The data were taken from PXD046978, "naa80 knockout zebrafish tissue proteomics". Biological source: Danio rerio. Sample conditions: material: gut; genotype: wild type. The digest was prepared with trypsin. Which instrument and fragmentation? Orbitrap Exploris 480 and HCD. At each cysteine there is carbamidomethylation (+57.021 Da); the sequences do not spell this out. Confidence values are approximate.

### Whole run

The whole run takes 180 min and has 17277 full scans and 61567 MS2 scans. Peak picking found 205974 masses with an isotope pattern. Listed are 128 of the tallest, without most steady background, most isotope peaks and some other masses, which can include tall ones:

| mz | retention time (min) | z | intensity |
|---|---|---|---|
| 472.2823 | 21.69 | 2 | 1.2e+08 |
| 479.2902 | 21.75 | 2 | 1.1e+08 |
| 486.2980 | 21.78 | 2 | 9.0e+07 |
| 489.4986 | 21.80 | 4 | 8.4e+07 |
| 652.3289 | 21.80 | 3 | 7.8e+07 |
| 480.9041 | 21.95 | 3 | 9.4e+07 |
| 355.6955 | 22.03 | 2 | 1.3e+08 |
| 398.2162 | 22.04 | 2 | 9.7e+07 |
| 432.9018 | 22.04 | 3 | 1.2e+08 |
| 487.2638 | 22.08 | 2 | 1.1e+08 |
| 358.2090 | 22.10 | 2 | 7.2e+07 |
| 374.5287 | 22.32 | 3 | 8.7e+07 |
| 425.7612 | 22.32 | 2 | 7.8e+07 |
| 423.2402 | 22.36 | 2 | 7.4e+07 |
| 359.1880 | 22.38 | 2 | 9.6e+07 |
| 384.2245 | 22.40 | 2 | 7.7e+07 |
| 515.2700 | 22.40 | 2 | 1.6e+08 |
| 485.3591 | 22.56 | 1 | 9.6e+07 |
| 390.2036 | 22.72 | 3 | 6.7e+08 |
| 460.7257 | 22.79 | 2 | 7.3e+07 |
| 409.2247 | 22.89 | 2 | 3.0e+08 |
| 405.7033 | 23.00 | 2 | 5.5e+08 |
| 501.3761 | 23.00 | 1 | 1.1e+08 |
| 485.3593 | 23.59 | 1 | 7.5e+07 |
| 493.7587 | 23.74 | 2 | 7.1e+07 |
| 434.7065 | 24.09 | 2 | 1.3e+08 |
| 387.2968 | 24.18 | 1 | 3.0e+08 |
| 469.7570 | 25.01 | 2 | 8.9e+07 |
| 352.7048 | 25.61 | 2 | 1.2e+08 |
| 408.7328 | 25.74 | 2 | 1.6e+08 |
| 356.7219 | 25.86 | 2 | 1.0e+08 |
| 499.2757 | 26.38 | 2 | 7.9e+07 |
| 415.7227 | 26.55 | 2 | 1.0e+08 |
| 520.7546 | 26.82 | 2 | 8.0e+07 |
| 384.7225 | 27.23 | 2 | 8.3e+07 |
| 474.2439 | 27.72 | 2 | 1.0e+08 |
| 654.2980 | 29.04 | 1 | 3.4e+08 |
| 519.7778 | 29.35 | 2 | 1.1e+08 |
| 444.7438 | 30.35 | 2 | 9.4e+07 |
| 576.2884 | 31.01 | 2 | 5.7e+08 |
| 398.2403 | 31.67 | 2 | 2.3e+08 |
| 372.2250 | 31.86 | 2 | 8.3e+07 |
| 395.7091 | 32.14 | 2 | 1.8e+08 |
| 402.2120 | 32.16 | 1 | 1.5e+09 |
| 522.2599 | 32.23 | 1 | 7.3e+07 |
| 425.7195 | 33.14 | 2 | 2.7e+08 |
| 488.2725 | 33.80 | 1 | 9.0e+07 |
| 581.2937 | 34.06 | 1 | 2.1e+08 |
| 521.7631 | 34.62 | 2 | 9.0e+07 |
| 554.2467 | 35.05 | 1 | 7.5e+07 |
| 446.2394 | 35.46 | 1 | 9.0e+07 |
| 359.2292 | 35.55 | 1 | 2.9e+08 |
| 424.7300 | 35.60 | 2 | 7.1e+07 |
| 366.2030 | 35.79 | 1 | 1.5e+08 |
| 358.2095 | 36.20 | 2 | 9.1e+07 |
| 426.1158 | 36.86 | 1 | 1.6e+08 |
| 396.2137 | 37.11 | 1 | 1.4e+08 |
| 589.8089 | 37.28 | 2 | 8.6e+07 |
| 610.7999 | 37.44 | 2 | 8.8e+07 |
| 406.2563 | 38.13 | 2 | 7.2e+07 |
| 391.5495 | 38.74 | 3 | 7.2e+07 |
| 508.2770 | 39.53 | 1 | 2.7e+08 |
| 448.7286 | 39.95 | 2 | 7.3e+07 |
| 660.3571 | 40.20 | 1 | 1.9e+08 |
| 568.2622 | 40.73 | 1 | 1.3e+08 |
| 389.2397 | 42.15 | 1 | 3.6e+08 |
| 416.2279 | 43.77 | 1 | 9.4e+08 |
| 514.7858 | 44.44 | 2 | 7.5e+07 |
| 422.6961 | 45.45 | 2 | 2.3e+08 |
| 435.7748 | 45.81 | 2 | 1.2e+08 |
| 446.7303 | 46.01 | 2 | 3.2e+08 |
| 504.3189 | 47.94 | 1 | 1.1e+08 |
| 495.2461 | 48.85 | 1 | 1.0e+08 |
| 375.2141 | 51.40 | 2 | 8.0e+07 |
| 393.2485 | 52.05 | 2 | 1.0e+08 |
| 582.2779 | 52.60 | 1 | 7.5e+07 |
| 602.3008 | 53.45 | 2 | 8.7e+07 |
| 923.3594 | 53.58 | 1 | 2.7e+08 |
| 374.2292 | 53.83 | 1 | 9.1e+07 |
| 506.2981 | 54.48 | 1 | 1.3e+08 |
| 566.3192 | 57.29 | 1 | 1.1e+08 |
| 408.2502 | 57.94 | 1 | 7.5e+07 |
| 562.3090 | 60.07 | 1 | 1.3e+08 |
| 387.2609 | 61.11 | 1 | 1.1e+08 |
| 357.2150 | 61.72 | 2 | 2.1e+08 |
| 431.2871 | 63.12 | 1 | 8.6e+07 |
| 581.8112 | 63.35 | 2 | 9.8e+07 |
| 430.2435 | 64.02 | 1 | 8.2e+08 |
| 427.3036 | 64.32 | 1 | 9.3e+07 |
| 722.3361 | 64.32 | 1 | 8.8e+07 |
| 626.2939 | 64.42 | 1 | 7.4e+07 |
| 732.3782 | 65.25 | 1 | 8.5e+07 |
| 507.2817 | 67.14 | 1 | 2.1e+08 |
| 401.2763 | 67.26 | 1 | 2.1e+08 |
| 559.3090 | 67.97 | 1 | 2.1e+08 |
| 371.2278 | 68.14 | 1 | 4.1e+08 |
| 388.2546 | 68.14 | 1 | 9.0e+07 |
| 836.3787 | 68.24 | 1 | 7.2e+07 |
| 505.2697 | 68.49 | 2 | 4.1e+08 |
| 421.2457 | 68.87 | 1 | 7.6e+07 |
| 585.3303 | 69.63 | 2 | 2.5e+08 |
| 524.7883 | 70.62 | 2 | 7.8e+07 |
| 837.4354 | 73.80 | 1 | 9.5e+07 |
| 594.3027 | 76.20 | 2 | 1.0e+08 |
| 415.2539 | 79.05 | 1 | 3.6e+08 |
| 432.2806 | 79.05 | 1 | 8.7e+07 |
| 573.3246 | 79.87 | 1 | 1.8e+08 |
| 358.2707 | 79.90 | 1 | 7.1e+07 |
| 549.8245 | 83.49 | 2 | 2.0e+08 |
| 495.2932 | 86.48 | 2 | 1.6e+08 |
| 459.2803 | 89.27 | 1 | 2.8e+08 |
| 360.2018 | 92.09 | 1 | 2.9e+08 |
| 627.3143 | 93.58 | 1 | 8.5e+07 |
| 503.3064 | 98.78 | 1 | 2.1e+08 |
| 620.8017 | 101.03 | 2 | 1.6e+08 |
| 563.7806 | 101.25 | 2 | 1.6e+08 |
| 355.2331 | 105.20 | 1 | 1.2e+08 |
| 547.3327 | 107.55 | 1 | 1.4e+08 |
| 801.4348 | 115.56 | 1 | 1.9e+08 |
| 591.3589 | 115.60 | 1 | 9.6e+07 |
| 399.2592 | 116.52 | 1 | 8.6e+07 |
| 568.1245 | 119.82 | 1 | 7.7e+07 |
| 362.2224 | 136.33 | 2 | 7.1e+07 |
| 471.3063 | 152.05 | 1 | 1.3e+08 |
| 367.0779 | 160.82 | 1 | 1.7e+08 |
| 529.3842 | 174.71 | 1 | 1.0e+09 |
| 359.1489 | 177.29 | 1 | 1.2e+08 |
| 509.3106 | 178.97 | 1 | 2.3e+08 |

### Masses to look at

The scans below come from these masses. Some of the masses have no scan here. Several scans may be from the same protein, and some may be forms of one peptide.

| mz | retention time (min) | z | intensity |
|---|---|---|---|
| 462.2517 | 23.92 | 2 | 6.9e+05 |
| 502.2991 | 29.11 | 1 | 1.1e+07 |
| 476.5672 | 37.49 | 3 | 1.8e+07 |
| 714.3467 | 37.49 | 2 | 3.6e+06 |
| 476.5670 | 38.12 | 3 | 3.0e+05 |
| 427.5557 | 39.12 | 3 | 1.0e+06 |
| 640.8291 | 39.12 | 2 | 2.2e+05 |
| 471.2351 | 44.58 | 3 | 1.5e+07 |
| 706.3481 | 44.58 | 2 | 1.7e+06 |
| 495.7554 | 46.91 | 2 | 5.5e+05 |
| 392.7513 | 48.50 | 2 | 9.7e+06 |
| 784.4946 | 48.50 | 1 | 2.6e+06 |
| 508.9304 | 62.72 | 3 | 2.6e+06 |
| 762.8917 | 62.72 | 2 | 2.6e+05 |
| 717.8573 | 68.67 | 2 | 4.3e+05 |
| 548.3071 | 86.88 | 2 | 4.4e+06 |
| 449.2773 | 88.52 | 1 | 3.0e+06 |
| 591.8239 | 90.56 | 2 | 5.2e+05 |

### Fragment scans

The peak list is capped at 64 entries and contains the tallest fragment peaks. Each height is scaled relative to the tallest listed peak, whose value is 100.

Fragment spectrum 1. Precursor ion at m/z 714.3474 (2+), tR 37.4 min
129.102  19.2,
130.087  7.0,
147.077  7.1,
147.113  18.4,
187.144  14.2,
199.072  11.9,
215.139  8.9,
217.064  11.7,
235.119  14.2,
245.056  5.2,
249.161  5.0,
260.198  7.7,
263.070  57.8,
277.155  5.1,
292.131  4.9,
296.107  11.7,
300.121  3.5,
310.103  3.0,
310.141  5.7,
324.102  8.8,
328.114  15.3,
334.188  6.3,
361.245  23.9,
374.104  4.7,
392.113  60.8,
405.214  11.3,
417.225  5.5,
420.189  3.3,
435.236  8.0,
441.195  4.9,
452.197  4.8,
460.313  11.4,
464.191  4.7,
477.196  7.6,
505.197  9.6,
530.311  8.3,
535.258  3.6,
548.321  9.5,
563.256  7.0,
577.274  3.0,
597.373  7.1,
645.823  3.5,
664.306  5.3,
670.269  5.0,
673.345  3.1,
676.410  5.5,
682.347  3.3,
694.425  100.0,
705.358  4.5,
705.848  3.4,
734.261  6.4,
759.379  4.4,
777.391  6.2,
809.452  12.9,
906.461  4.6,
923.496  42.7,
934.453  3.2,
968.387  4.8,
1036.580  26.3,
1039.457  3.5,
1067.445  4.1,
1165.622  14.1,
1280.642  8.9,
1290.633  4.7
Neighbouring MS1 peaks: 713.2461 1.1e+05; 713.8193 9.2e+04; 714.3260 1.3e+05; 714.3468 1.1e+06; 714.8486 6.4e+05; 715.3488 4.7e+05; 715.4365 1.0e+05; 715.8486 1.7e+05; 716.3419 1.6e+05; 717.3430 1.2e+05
Peak assignments:
| m/z | ion |
|---|---|
| 147.11 | y1 |
| 260.20 | y2 |
| 361.25 | y3 |
| 460.31 | y4 |
| 597.37 | y5 |
| 694.43 | y6 |
| 809.45 | y7 |
| 923.50 | y8 |
| 1036.58 | y9 |
| 1165.62 | y10 |
| 1280.64 | y11 |
| 263.07 | b2 |
| 392.11 | b3 |
| 505.20 | b4 |
| 734.26 | b6 |
| 968.39 | b8 |
| 1067.45 | b9 |
| 129.10 | y1-H2O |
| 130.09 | y1-NH3 |
| 676.41 | y6-H2O |
| 906.46 | y8-NH3 |
| 199.07 | b2-CH4SO |
| 328.11 | b3-CH4SO |
| 374.10 | b3-H2O |
| 670.27 | b6-CH4SO |
| 1039.46 | a9 |
| 682.35 | parent-CH4SO++ |
| 187.14 | int(TI-CO) |
| 215.14 | int(TI) |
| 235.12 | int(PH) |
| 334.19 | int(PHV) |
| 435.24 | int(PHVT) |
| 464.19 | int(NDPH) |
| 548.32 | int(PHVTI) |
Best candidate: M(ox)DEINDPHVTIK
P(correct): 0.99

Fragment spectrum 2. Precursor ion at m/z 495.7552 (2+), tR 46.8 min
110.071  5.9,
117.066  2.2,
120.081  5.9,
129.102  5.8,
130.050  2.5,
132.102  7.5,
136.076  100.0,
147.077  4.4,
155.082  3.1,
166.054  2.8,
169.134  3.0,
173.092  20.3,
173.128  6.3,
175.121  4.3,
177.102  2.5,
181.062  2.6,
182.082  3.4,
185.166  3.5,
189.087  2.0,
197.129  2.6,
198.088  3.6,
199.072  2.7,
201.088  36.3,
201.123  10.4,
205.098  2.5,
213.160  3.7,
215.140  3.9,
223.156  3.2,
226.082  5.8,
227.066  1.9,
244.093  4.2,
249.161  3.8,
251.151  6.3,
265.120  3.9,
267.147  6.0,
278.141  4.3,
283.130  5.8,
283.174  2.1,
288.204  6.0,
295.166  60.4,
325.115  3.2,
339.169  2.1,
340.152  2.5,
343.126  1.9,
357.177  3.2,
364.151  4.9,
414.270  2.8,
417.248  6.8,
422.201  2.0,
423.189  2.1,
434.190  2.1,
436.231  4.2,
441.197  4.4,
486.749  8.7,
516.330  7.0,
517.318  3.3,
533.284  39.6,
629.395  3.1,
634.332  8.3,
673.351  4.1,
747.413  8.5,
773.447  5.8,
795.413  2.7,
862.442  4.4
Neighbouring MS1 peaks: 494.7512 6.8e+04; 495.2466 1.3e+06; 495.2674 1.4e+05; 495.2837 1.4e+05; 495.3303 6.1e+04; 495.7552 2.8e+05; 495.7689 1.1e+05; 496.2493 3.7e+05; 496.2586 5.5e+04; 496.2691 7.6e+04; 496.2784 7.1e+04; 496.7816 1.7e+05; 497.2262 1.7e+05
Peak assignments:
| m/z | ion |
|---|---|
| 175.12 | y1 |
| 436.23 | y4 |
| 533.28 | y5 |
| 267.15 | y5++ |
| 634.33 | y6 |
| 747.41 | y7 |
| 862.44 | y8 |
| 244.09 | b2 |
| 357.18 | b3 |
| 226.08 | b2-H2O |
| 227.07 | b2-NH3 |
| 339.17 | b3-H2O |
| 340.15 | b3-NH3 |
| 441.20 | b4-NH3 |
| 486.75 | parent-H2O++ |
| 120.08 | F immonium |
Best candidate: QDLTPGGFR
P(correct): 0.99

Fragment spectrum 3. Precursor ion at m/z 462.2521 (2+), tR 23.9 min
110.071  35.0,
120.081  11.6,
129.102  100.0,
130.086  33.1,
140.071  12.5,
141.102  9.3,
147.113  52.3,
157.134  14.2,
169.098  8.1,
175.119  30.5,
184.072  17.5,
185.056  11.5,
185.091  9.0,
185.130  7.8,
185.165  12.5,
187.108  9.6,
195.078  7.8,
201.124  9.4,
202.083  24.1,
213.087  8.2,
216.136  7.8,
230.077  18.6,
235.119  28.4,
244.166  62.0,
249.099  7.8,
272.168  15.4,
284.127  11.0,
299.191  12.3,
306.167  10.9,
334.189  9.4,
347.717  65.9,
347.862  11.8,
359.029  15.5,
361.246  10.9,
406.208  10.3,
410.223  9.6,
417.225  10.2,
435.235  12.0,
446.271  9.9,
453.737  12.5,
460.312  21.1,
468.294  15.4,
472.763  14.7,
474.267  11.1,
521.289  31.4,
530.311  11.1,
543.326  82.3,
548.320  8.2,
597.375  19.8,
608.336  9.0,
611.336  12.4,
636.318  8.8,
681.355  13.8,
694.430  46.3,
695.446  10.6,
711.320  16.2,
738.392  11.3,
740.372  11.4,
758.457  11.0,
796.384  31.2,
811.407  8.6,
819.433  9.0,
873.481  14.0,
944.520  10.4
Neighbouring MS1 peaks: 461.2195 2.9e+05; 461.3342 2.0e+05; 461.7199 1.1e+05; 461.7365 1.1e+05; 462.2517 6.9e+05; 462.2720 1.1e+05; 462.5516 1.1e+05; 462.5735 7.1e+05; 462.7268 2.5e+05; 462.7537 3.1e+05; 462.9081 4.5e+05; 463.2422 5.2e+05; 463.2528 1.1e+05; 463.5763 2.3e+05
Against scan 1, this peptide measures about 504.19 Da lighter. Recurring here: that scan's y1, y3, y4, y5 and y6. Shifted by that mass: that scan's b6 to 230.08 (b2 here).
Peak assignments:
| m/z | ion |
|---|---|
| 147.11 | y1 |
| 361.25 | y3 |
| 460.31 | y4 |
| 597.38 | y5 |
| 299.19 | y5++ |
| 694.43 | y6 |
| 347.72 | y6++ |
| 230.08 | b2 |
| 129.10 | y1-H2O |
| 130.09 | y1-NH3 |
| 202.08 | a2 |
| 453.74 | parent-NH3++ |
| 334.19 | int(PHV) |
| 435.24 | int(PHVT) |
| 548.32 | int(PHVTI) |
| 110.07 | H immonium |
Best candidate: NDPHVTIK
P(correct): 0.98

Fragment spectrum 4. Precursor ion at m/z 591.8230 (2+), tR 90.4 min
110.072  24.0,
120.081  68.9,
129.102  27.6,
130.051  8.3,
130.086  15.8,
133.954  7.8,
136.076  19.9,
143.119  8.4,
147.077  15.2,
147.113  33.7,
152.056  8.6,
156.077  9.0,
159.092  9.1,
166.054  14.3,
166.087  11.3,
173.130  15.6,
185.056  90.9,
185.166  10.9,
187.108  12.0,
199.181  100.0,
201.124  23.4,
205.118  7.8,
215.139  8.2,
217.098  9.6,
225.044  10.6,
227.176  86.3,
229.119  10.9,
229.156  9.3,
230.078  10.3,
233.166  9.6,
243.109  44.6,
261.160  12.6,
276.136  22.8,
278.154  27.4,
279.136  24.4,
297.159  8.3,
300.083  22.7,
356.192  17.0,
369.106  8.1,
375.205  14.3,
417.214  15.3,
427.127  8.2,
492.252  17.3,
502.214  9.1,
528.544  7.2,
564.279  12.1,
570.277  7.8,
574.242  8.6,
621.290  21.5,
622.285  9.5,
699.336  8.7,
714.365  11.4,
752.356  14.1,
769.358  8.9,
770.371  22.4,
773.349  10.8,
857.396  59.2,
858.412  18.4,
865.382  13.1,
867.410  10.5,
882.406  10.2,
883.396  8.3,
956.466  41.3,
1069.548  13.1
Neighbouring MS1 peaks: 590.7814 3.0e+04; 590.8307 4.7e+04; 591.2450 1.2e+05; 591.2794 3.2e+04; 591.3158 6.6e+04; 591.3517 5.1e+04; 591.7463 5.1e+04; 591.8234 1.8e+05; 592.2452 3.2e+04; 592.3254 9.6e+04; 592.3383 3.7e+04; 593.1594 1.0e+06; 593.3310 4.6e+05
Peak assignments:
| m/z | ion |
|---|---|
| 243.11 | y2 |
| 356.19 | y3 |
| 570.28 | y5 |
| 699.34 | y6 |
| 770.37 | y7 |
| 857.40 | y8 |
| 956.47 | y9 |
| 1069.55 | y10 |
| 227.18 | b2 |
| 752.36 | y7-H2O |
| 199.18 | a2 |
| 110.07 | H immonium |
Best candidate: ILVSAEDVLHS
P(correct): 0.99

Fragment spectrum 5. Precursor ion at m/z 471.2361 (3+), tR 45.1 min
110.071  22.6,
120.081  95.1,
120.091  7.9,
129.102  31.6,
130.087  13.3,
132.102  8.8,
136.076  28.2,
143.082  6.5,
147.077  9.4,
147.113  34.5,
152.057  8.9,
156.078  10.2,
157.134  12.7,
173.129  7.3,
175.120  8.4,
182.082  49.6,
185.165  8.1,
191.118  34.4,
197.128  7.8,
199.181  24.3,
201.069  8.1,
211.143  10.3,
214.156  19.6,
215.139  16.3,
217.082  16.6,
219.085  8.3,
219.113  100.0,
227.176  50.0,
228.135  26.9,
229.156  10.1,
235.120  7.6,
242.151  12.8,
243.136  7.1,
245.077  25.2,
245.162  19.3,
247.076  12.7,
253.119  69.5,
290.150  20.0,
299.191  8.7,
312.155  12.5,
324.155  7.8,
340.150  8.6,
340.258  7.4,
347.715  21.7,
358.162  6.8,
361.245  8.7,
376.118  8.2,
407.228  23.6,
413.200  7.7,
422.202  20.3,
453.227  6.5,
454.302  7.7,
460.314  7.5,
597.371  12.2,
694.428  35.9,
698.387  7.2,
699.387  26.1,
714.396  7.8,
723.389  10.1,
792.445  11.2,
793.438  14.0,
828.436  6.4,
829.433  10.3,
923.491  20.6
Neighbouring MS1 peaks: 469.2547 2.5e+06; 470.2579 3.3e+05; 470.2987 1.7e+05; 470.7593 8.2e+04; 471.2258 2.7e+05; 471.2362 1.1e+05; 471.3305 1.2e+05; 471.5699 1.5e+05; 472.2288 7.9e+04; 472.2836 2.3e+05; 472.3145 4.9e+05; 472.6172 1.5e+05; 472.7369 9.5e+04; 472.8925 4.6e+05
Compared with scan 1, this peptide measures about 15.99 Da lighter. Recurring here: scan 1's y1, y3, y4, y5, y6 and y8. Shifted by that mass: that scan's b2 to 247.08, b3 to 376.12.
Peak assignments:
| m/z | ion |
|---|---|
| 147.11 | y1 |
| 361.25 | y3 |
| 460.31 | y4 |
| 597.37 | y5 |
| 299.19 | y5++ |
| 694.43 | y6 |
| 347.72 | y6++ |
| 923.49 | y8 |
| 247.08 | b2 |
| 376.12 | b3 |
| 129.10 | y1-H2O |
| 130.09 | y1-NH3 |
| 110.07 | H immonium |
Best candidate: MDEINDPHVTIK
P(correct): 0.99

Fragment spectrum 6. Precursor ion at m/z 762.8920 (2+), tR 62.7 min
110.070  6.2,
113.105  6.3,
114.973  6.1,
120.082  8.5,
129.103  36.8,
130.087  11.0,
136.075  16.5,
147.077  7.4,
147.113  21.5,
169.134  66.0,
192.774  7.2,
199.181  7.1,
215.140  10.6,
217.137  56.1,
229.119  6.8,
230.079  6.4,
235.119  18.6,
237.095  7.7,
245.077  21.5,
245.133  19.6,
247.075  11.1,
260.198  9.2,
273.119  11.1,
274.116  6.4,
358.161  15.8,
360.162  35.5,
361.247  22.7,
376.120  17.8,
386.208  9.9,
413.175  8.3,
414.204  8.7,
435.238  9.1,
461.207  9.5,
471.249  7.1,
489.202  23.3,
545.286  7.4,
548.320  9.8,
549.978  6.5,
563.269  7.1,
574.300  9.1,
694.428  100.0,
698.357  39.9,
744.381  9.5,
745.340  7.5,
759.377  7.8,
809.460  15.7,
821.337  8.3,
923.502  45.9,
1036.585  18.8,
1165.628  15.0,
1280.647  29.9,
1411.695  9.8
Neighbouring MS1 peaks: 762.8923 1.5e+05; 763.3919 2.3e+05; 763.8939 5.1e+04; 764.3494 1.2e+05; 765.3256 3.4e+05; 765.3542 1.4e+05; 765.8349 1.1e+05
Relative to scan 5, this peptide measures about 113.08 Da heavier. Recurring here: that scan's y1, y3, y6 and y8. Shifted by that mass: scan 5's b2 to 360.16 (b3 here), b3 to 489.20 (b4 here).
Peak assignments:
| m/z | ion |
|---|---|
| 147.11 | y1 |
| 260.20 | y2 |
| 361.25 | y3 |
| 694.43 | y6 |
| 809.46 | y7 |
| 923.50 | y8 |
| 1036.59 | y9 |
| 1165.63 | y10 |
| 1280.65 | y11 |
| 1411.70 | y12 |
| 245.13 | b2 |
| 360.16 | b3 |
| 489.20 | b4 |
| 129.10 | y1-H2O |
| 130.09 | y1-NH3 |
| 217.14 | a2 |
| 461.21 | a4 |
| 215.14 | int(TI) |
| 230.08 | int(ND) |
| 235.12 | int(PH) |
| 245.08 | int(DE) |
| 247.08 | int(MD) |
| 358.16 | int(DEI) |
| 376.12 | int(MDE) |
| 435.24 | int(PHVT) |
| 548.32 | int(PHVTI) |
| 110.07 | H immonium |
Best candidate: LMDEINDPHVTIK
P(correct): 0.99

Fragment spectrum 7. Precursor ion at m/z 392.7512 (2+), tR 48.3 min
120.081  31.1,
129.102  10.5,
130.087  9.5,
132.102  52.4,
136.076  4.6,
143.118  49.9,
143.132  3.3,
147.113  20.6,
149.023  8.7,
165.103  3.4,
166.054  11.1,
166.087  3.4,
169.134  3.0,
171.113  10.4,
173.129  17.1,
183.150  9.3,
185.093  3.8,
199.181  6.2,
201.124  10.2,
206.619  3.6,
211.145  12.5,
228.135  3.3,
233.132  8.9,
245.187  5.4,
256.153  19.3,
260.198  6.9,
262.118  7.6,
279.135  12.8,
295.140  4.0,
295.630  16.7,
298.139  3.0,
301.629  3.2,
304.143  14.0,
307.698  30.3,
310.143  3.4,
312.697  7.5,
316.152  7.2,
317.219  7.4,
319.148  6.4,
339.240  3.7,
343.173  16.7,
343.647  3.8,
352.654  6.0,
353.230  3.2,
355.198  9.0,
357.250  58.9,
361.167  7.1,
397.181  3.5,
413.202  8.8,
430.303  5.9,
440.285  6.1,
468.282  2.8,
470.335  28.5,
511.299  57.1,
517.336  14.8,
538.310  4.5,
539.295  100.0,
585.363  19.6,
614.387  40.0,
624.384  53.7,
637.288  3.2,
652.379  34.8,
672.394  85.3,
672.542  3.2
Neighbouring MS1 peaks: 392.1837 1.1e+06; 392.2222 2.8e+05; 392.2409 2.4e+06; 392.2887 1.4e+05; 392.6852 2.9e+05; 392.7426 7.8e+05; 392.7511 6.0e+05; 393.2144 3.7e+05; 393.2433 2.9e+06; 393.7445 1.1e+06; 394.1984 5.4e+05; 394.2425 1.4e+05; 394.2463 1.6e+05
Peak assignments:
| m/z | ion |
|---|---|
| 147.11 | y1 |
| 260.20 | y2 |
| 317.22 | y3 |
| 430.30 | y4 |
| 517.34 | y5 |
| 614.39 | y6 |
| 307.70 | y6++ |
| 171.11 | b2 |
| 355.20 | b4 |
| 468.28 | b5 |
| 129.10 | y1-H2O |
| 130.09 | y1-NH3 |
| 143.12 | a2 |
| 440.29 | a5 |
Best candidate: AVPSLGIK
P(correct): 0.99

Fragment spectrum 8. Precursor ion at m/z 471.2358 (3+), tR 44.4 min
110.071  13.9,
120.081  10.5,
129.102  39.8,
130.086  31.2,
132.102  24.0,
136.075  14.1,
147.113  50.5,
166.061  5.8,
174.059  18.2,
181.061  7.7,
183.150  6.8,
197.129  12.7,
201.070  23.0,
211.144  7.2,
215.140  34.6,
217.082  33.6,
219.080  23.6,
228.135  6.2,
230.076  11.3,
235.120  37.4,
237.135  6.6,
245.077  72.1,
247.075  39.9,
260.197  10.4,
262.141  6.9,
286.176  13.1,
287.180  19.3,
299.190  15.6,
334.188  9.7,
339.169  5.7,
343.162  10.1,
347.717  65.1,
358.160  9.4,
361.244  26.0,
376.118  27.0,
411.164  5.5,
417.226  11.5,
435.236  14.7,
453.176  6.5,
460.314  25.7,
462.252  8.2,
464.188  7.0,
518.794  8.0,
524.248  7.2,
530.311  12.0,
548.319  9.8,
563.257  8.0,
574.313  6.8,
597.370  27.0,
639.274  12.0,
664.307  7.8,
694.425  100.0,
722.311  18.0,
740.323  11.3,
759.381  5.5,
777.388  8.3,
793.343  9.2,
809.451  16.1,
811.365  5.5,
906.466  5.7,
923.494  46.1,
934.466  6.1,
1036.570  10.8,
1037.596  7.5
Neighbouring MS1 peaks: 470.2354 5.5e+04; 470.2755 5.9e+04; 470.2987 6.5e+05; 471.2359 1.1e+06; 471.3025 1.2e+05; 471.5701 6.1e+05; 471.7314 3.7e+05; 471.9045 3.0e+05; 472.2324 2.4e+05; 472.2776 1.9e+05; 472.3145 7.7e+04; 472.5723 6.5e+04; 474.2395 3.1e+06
The same precursor as scan 5. Recurring here: scan 5's y1, y3, y4, y5, y5++, y6, y6++ and y8.
Peak assignments:
| m/z | ion |
|---|---|
| 147.11 | y1 |
| 260.20 | y2 |
| 361.24 | y3 |
| 460.31 | y4 |
| 597.37 | y5 |
| 299.19 | y5++ |
| 694.43 | y6 |
| 347.72 | y6++ |
| 809.45 | y7 |
| 923.49 | y8 |
| 462.25 | y8++ |
| 1036.57 | y9 |
| 518.79 | y9++ |
| 247.08 | b2 |
| 376.12 | b3 |
| 129.10 | y1-H2O |
| 130.09 | y1-NH3 |
| 906.47 | y8-NH3 |
| 574.31 | y10-H2O++ |
| 219.08 | a2 |
| 197.13 | int(TI-H2O) |
| 215.14 | int(TI) |
| 217.08 | int(DE-CO) |
| 228.14 | int(IN) |
| 230.08 | int(ND) |
| 235.12 | int(PH) |
| 237.14 | int(HV) |
| 245.08 | int(DE) |
| 334.19 | int(PHV) |
| 343.16 | int(IND) |
| 358.16 | int(DEI) |
| 435.24 | int(PHVT) |
| 464.19 | int(NDPH) |
| 548.32 | int(PHVTI) |
| 110.07 | H immonium |
Best candidate: MDEINDPHVTIK
P(correct): 0.99

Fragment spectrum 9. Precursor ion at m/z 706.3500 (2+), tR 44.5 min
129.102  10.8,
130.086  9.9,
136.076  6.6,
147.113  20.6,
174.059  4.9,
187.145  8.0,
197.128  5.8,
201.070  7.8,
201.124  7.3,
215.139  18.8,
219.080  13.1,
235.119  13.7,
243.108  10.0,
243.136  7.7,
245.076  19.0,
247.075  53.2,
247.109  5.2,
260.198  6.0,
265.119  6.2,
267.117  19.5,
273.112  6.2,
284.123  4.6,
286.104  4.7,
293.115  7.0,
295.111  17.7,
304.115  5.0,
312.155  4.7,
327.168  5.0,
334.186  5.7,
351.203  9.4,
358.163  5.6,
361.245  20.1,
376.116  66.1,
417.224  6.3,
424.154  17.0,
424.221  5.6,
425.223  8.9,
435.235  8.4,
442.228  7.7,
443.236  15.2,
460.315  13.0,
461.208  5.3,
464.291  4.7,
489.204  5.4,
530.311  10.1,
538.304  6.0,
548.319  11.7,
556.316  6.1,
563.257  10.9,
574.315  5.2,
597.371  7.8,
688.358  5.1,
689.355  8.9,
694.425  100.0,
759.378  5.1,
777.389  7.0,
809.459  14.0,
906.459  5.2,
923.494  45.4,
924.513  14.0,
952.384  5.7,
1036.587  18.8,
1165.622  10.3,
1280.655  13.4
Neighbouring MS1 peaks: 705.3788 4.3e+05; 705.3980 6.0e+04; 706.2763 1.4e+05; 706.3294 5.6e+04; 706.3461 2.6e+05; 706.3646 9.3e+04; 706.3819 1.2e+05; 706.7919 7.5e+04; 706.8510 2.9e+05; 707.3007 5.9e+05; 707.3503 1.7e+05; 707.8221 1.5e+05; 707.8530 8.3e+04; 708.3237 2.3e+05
Same neutral mass as scan 8, in a different charge state and at about the same time. Recurring here: scan 8's y2, y3, y4, y5, y6, y7, y8 and y9.
Peak assignments:
| m/z | ion |
|---|---|
| 147.11 | y1 |
| 260.20 | y2 |
| 361.25 | y3 |
| 460.32 | y4 |
| 597.37 | y5 |
| 694.43 | y6 |
| 809.46 | y7 |
| 923.49 | y8 |
| 1036.59 | y9 |
| 1165.62 | y10 |
| 1280.66 | y11 |
| 247.08 | b2 |
| 376.12 | b3 |
| 489.20 | b4 |
| 952.38 | b8 |
| 129.10 | y1-H2O |
| 130.09 | y1-NH3 |
| 906.46 | y8-NH3 |
| 574.32 | y10-H2O++ |
| 219.08 | a2 |
| 461.21 | a4 |
| 187.15 | int(TI-CO) |
| 197.13 | int(TI-H2O) |
| 201.12 | int(VT) |
| 215.14 | int(TI) |
| 235.12 | int(PH) |
| 243.14 | int(EI) |
| 245.08 | int(DE) |
| 334.19 | int(PHV) |
| 358.16 | int(DEI) |
| 435.24 | int(PHVT) |
| 548.32 | int(PHVTI) |
Best candidate: MDEINDPHVTIK
P(correct): 0.99

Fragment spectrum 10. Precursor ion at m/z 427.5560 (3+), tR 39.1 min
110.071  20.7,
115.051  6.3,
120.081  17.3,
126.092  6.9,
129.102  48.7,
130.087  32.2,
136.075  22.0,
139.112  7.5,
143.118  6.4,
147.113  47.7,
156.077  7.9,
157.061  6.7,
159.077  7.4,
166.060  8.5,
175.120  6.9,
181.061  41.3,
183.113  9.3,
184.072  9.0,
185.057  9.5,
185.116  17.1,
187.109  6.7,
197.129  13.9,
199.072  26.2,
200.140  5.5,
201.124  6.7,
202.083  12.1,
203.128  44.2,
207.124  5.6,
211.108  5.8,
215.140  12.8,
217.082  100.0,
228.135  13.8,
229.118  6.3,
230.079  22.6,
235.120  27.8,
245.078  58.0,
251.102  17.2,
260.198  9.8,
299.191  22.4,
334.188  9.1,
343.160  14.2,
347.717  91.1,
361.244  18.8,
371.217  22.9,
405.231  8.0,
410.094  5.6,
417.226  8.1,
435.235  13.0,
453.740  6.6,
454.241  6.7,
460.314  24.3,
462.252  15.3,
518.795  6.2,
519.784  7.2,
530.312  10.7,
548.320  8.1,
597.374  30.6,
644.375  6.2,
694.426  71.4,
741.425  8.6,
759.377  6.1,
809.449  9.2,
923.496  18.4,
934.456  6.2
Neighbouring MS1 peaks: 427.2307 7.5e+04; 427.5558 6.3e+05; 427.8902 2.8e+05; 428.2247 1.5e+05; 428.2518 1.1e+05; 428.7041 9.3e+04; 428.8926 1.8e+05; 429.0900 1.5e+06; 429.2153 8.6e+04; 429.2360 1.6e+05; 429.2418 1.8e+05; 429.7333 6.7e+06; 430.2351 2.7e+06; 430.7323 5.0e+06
Relative to scan 9, this peptide measures about 131.04 Da lighter. Shared peaks include that scan's y1, y2, y3, y4, y5, y6, y7 and y8. Shifted by that mass: that scan's b3 to 245.08 (b2 here).
Peak assignments:
| m/z | ion |
|---|---|
| 147.11 | y1 |
| 260.20 | y2 |
| 361.24 | y3 |
| 460.31 | y4 |
| 597.37 | y5 |
| 299.19 | y5++ |
| 694.43 | y6 |
| 347.72 | y6++ |
| 809.45 | y7 |
| 405.23 | y7++ |
| 923.50 | y8 |
| 462.25 | y8++ |
| 518.80 | y9++ |
| 245.08 | b2 |
| 129.10 | y1-H2O |
| 130.09 | y1-NH3 |
| 453.74 | y8-NH3++ |
| 217.08 | a2 |
| 183.11 | int(VT-H2O) |
| 197.13 | int(TI-H2O) |
| 200.14 | int(IN-CO) |
| 201.12 | int(VT) |
| 202.08 | int(ND-CO) |
| 207.12 | int(PH-CO) |
| 215.14 | int(TI) |
| 228.14 | int(IN) |
| 230.08 | int(ND) |
| 235.12 | int(PH) |
| 334.19 | int(PHV) |
| 343.16 | int(IND) |
| 435.24 | int(PHVT) |
| 548.32 | int(PHVTI) |
| 110.07 | H immonium |
| 454.24 | y8-NH3++ iso1 |
Best candidate: DEINDPHVTIK
P(correct): 0.99

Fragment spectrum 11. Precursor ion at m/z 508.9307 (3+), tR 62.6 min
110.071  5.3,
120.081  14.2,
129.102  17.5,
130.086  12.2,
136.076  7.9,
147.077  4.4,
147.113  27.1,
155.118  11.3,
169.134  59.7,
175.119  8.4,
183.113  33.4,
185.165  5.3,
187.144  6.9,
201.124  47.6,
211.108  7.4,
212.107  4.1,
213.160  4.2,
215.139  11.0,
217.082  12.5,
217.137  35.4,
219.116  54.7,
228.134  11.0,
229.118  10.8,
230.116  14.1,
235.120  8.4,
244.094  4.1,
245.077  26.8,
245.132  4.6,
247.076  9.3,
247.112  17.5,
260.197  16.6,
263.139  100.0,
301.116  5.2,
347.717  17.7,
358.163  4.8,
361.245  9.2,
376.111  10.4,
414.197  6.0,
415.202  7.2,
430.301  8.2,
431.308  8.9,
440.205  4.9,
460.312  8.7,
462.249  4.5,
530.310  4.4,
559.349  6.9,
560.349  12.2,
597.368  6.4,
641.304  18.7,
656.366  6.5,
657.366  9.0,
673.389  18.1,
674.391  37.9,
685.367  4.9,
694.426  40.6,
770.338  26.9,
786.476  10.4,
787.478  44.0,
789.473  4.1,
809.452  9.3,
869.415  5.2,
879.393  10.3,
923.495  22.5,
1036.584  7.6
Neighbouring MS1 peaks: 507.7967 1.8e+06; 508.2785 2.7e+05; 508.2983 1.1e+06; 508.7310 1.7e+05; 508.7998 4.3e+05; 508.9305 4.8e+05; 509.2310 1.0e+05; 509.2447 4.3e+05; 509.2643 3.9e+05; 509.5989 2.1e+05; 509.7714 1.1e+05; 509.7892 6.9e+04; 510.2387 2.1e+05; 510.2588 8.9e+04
Same neutral mass as scan 6, in a different charge state and at about the same time. Shared peaks include scan 6's b2, y1, y2, y3, y6, y7, y8 and y9.
Peak assignments:
| m/z | ion |
|---|---|
| 147.11 | y1 |
| 260.20 | y2 |
| 361.25 | y3 |
| 460.31 | y4 |
| 597.37 | y5 |
| 694.43 | y6 |
| 347.72 | y6++ |
| 809.45 | y7 |
| 923.50 | y8 |
| 462.25 | y8++ |
| 1036.58 | y9 |
| 245.13 | b2 |
| 129.10 | y1-H2O |
| 130.09 | y1-NH3 |
| 217.14 | a2 |
| 358.16 | int(DEI) |
| 110.07 | H immonium |
Best candidate: LMDEINDPHVTIK
P(correct): 0.99

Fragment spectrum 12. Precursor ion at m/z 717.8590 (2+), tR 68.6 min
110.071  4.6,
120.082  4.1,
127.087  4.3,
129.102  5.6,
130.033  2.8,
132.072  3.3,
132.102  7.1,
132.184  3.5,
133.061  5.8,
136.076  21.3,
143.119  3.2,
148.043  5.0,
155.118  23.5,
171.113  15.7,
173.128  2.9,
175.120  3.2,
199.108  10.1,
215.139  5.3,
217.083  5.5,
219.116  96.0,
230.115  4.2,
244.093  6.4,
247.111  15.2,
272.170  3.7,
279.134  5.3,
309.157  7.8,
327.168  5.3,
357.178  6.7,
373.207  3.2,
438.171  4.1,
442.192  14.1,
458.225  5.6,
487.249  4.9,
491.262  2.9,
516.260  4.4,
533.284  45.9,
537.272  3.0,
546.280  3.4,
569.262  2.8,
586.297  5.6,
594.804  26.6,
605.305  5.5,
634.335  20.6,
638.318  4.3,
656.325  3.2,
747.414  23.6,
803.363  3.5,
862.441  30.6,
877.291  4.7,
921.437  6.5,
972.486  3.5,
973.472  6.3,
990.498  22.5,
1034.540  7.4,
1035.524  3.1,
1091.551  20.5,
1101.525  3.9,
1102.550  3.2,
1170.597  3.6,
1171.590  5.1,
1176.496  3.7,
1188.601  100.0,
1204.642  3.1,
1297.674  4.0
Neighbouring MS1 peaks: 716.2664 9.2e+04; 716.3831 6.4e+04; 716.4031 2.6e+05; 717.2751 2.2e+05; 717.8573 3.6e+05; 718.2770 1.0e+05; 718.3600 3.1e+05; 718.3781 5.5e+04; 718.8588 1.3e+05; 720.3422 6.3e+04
Against scan 2, this peptide measures about 444.21 Da heavier. Shared peaks include that scan's y1, y5, y6, y7 and y8.
Peak assignments:
| m/z | ion |
|---|---|
| 175.12 | y1 |
| 533.28 | y5 |
| 634.34 | y6 |
| 747.41 | y7 |
| 862.44 | y8 |
| 990.50 | y9 |
| 1091.55 | y10 |
| 546.28 | y10++ |
| 1188.60 | y11 |
| 594.80 | y11++ |
| 247.11 | b2 |
| 516.26 | y5-NH3 |
| 309.16 | y6-NH3++ |
| 972.49 | y9-H2O |
| 973.47 | y9-NH3 |
| 537.27 | y10-H2O++ |
| 1170.60 | y11-H2O |
| 586.30 | y11-NH3++ |
| 219.12 | a2 |
| 171.11 | int(PT-CO) |
| 199.11 | int(PT) |
| 215.14 | int(LT) |
| 230.12 | int(TQ) |
| 244.09 | int(QD) |
| 327.17 | int(PTQ) |
| 357.18 | int(QDL) |
| 442.19 | int(PTQD) |
| 458.23 | int(TQDL) |
| 656.33 | int(PTQDLT) |
| 120.08 | F immonium |
| 1171.59 | y11-H2O iso1 |
Best candidate: M(ox)VPTQDLTPGGFR
P(correct): 0.99

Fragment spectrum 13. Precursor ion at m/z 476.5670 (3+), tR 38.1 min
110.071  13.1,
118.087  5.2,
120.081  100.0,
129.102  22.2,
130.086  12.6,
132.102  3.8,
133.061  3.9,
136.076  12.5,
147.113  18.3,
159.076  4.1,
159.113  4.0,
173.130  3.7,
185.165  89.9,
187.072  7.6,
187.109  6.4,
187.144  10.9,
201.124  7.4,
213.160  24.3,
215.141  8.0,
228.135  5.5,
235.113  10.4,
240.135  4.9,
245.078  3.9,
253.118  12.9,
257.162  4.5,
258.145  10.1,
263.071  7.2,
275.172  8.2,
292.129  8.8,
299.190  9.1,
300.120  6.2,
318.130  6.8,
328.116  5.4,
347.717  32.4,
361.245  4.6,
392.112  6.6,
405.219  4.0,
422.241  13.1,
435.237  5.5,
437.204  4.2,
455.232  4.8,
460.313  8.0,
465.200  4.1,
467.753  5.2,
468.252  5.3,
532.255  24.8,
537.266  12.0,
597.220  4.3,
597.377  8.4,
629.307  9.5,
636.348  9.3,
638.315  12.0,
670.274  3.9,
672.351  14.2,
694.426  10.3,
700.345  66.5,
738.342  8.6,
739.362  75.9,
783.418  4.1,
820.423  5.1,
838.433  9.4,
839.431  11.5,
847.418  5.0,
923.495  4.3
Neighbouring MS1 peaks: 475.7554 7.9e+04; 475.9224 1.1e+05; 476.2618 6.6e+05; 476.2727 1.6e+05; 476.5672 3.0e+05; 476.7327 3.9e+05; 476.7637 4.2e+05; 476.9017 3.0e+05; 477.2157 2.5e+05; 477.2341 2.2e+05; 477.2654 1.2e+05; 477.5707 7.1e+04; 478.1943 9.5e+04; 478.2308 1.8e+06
The same neutral mass as scan 1, at another charge. Recurring here: scan 1's b2, b3, y1, y3, y4, y5, y6 and y8.
Peak assignments:
| m/z | ion |
|---|---|
| 147.11 | y1 |
| 361.25 | y3 |
| 460.31 | y4 |
| 597.38 | y5 |
| 299.19 | y5++ |
| 694.43 | y6 |
| 347.72 | y6++ |
| 923.50 | y8 |
| 263.07 | b2 |
| 392.11 | b3 |
| 129.10 | y1-H2O |
| 130.09 | y1-NH3 |
| 328.12 | b3-CH4SO |
| 455.23 | parent-CH4SO+++ |
| 110.07 | H immonium |
Best candidate: M(ox)DEINDPHVTIK
P(correct): 0.99

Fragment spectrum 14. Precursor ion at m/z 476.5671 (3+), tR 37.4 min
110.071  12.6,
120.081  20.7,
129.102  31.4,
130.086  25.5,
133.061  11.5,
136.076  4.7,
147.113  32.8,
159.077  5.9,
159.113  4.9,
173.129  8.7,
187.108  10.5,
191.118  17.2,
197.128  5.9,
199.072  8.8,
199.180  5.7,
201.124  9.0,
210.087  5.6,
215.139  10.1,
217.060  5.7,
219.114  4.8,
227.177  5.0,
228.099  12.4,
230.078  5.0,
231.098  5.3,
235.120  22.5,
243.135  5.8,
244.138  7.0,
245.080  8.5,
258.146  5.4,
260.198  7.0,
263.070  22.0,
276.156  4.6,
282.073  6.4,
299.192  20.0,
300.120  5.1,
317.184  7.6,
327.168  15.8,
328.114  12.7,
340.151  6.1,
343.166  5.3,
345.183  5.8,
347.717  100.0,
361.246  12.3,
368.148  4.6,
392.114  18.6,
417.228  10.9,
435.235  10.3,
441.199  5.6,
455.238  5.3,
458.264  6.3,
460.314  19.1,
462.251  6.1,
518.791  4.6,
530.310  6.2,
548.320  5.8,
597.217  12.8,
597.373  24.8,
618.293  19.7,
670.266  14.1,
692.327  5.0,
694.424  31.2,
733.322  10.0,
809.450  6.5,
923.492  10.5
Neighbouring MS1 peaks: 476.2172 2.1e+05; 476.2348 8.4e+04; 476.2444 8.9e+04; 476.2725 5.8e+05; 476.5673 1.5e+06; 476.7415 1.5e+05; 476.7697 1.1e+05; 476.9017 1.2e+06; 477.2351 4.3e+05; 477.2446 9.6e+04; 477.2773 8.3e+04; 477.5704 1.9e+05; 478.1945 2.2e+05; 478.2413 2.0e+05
Same precursor as scan 13. Shared peaks include that scan's y1, y3, y4, y5, y5++, y6, y6++ and y8.
Peak assignments:
| m/z | ion |
|---|---|
| 147.11 | y1 |
| 260.20 | y2 |
| 361.25 | y3 |
| 460.31 | y4 |
| 597.37 | y5 |
| 299.19 | y5++ |
| 694.42 | y6 |
| 347.72 | y6++ |
| 809.45 | y7 |
| 923.49 | y8 |
| 462.25 | y8++ |
| 518.79 | y9++ |
| 263.07 | b2 |
| 392.11 | b3 |
| 129.10 | y1-H2O |
| 130.09 | y1-NH3 |
| 199.07 | b2-CH4SO |
| 328.11 | b3-CH4SO |
| 441.20 | b4-CH4SO |
| 670.27 | b6-CH4SO |
| 173.13 | int(VT-CO) |
| 197.13 | int(TI-H2O) |
| 201.12 | int(VT) |
| 215.14 | int(TI) |
| 230.08 | int(ND) |
| 235.12 | int(PH) |
| 243.14 | int(EI) |
| 435.24 | int(PHVT) |
| 548.32 | int(PHVTI) |
| 110.07 | H immonium |
Best candidate: M(ox)DEINDPHVTIK
P(correct): 0.99

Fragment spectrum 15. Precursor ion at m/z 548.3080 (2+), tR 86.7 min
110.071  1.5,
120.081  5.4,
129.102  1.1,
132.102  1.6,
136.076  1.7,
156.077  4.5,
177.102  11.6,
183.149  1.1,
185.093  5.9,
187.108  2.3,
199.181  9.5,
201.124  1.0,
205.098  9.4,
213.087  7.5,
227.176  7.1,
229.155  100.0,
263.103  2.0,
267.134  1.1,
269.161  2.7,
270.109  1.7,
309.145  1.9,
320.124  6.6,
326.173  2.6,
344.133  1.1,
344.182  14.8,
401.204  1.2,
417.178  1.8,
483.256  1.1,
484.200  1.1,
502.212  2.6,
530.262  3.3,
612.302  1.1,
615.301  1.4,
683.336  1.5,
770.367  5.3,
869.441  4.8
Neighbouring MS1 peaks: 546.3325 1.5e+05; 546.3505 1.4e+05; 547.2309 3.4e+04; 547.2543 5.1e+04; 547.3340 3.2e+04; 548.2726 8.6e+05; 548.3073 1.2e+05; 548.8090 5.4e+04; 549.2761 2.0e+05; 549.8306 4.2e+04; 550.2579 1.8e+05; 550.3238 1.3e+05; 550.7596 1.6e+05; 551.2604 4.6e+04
Compared with scan 4, this peptide measures about 87.03 Da lighter. The peaks in common include that scan's b2. Moved by the same mass: scan 4's y2 to 156.08 (y1 here), y3 to 269.16 (y2 here), y5 to 483.26 (y4 here), y6 to 612.30 (y5 here), y7 to 683.34 (y6 here).
Peak assignments:
| m/z | ion |
|---|---|
| 156.08 | y1 |
| 269.16 | y2 |
| 483.26 | y4 |
| 612.30 | y5 |
| 683.34 | y6 |
| 770.37 | y7 |
| 869.44 | y8 |
| 227.18 | b2 |
| 199.18 | a2 |
| 110.07 | H immonium |
Best candidate: ILVSAEDVLH
P(correct): 0.99

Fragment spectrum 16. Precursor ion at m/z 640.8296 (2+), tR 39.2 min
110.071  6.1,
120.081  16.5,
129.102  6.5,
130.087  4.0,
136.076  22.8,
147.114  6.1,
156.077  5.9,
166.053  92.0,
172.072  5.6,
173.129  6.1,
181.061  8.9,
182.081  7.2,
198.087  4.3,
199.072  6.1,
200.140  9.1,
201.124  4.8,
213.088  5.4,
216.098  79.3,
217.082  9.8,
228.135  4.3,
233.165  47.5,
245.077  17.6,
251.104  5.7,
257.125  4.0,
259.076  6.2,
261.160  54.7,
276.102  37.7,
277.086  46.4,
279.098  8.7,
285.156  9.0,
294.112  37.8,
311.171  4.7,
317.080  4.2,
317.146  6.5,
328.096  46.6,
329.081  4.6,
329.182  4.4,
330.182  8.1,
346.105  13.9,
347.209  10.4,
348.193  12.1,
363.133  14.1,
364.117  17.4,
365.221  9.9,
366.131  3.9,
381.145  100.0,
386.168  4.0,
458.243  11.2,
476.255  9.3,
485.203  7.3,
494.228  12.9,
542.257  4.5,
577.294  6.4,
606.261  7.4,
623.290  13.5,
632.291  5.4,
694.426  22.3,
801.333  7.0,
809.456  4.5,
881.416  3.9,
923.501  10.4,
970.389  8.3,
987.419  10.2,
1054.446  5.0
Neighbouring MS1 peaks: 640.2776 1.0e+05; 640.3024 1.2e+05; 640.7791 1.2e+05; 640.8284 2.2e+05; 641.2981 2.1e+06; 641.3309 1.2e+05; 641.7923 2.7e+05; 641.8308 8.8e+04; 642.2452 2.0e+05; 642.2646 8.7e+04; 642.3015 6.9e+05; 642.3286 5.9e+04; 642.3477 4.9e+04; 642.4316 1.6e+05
The same neutral mass as scan 10, in a different charge state and at about the same time. The peaks in common include that scan's b2, y1, y6, y7 and y8.
Peak assignments:
| m/z | ion |
|---|---|
| 147.11 | y1 |
| 694.43 | y6 |
| 809.46 | y7 |
| 923.50 | y8 |
| 245.08 | b2 |
| 129.10 | y1-H2O |
| 130.09 | y1-NH3 |
| 217.08 | a2 |
| 110.07 | H immonium |
Best candidate: DEINDPHVTIK
P(correct): 0.70

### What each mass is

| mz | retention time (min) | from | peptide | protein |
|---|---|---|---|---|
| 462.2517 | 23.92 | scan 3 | NDPHVTIK | mt-co2 |
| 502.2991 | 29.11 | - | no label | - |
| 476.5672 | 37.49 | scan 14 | M(ox)DEINDPHVTIK | mt-co2 |
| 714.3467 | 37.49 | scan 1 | M(ox)DEINDPHVTIK | mt-co2 |
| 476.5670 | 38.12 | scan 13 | M(ox)DEINDPHVTIK | mt-co2 |
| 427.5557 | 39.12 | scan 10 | DEINDPHVTIK | mt-co2 |
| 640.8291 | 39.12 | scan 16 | DEINDPHVTIK (uncertain) | mt-co2, if the peptide is right |
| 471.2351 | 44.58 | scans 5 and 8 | MDEINDPHVTIK | mt-co2 |
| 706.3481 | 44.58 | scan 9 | MDEINDPHVTIK | mt-co2 |
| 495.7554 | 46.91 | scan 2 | QDLTPGGFR | mt-co2 |
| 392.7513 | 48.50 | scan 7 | AVPSLGIK | mt-co2 |
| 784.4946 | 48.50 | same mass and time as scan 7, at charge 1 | AVPSLGIK | mt-co2 |
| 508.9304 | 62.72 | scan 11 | LMDEINDPHVTIK | mt-co2 |
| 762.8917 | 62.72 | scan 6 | LMDEINDPHVTIK | mt-co2 |
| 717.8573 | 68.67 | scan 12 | M(ox)VPTQDLTPGGFR | mt-co2 |
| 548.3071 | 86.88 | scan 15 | ILVSAEDVLH | mt-co2 |
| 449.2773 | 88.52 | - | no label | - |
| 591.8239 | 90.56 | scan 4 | ILVSAEDVLHS | mt-co2 |

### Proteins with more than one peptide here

- Scans 1, 2, 3, 4, 5, 6, 7, 8, 9, 10, 11, 12, 13, 14 and 15: 9 peptides of Cytochrome c oxidase subunit 2 (mt-co2, Q9MIY7). These scans cover residues 86-98, 122-134, 152-162 and 164-171 of its 230 residues. Scan 16 may belong here too.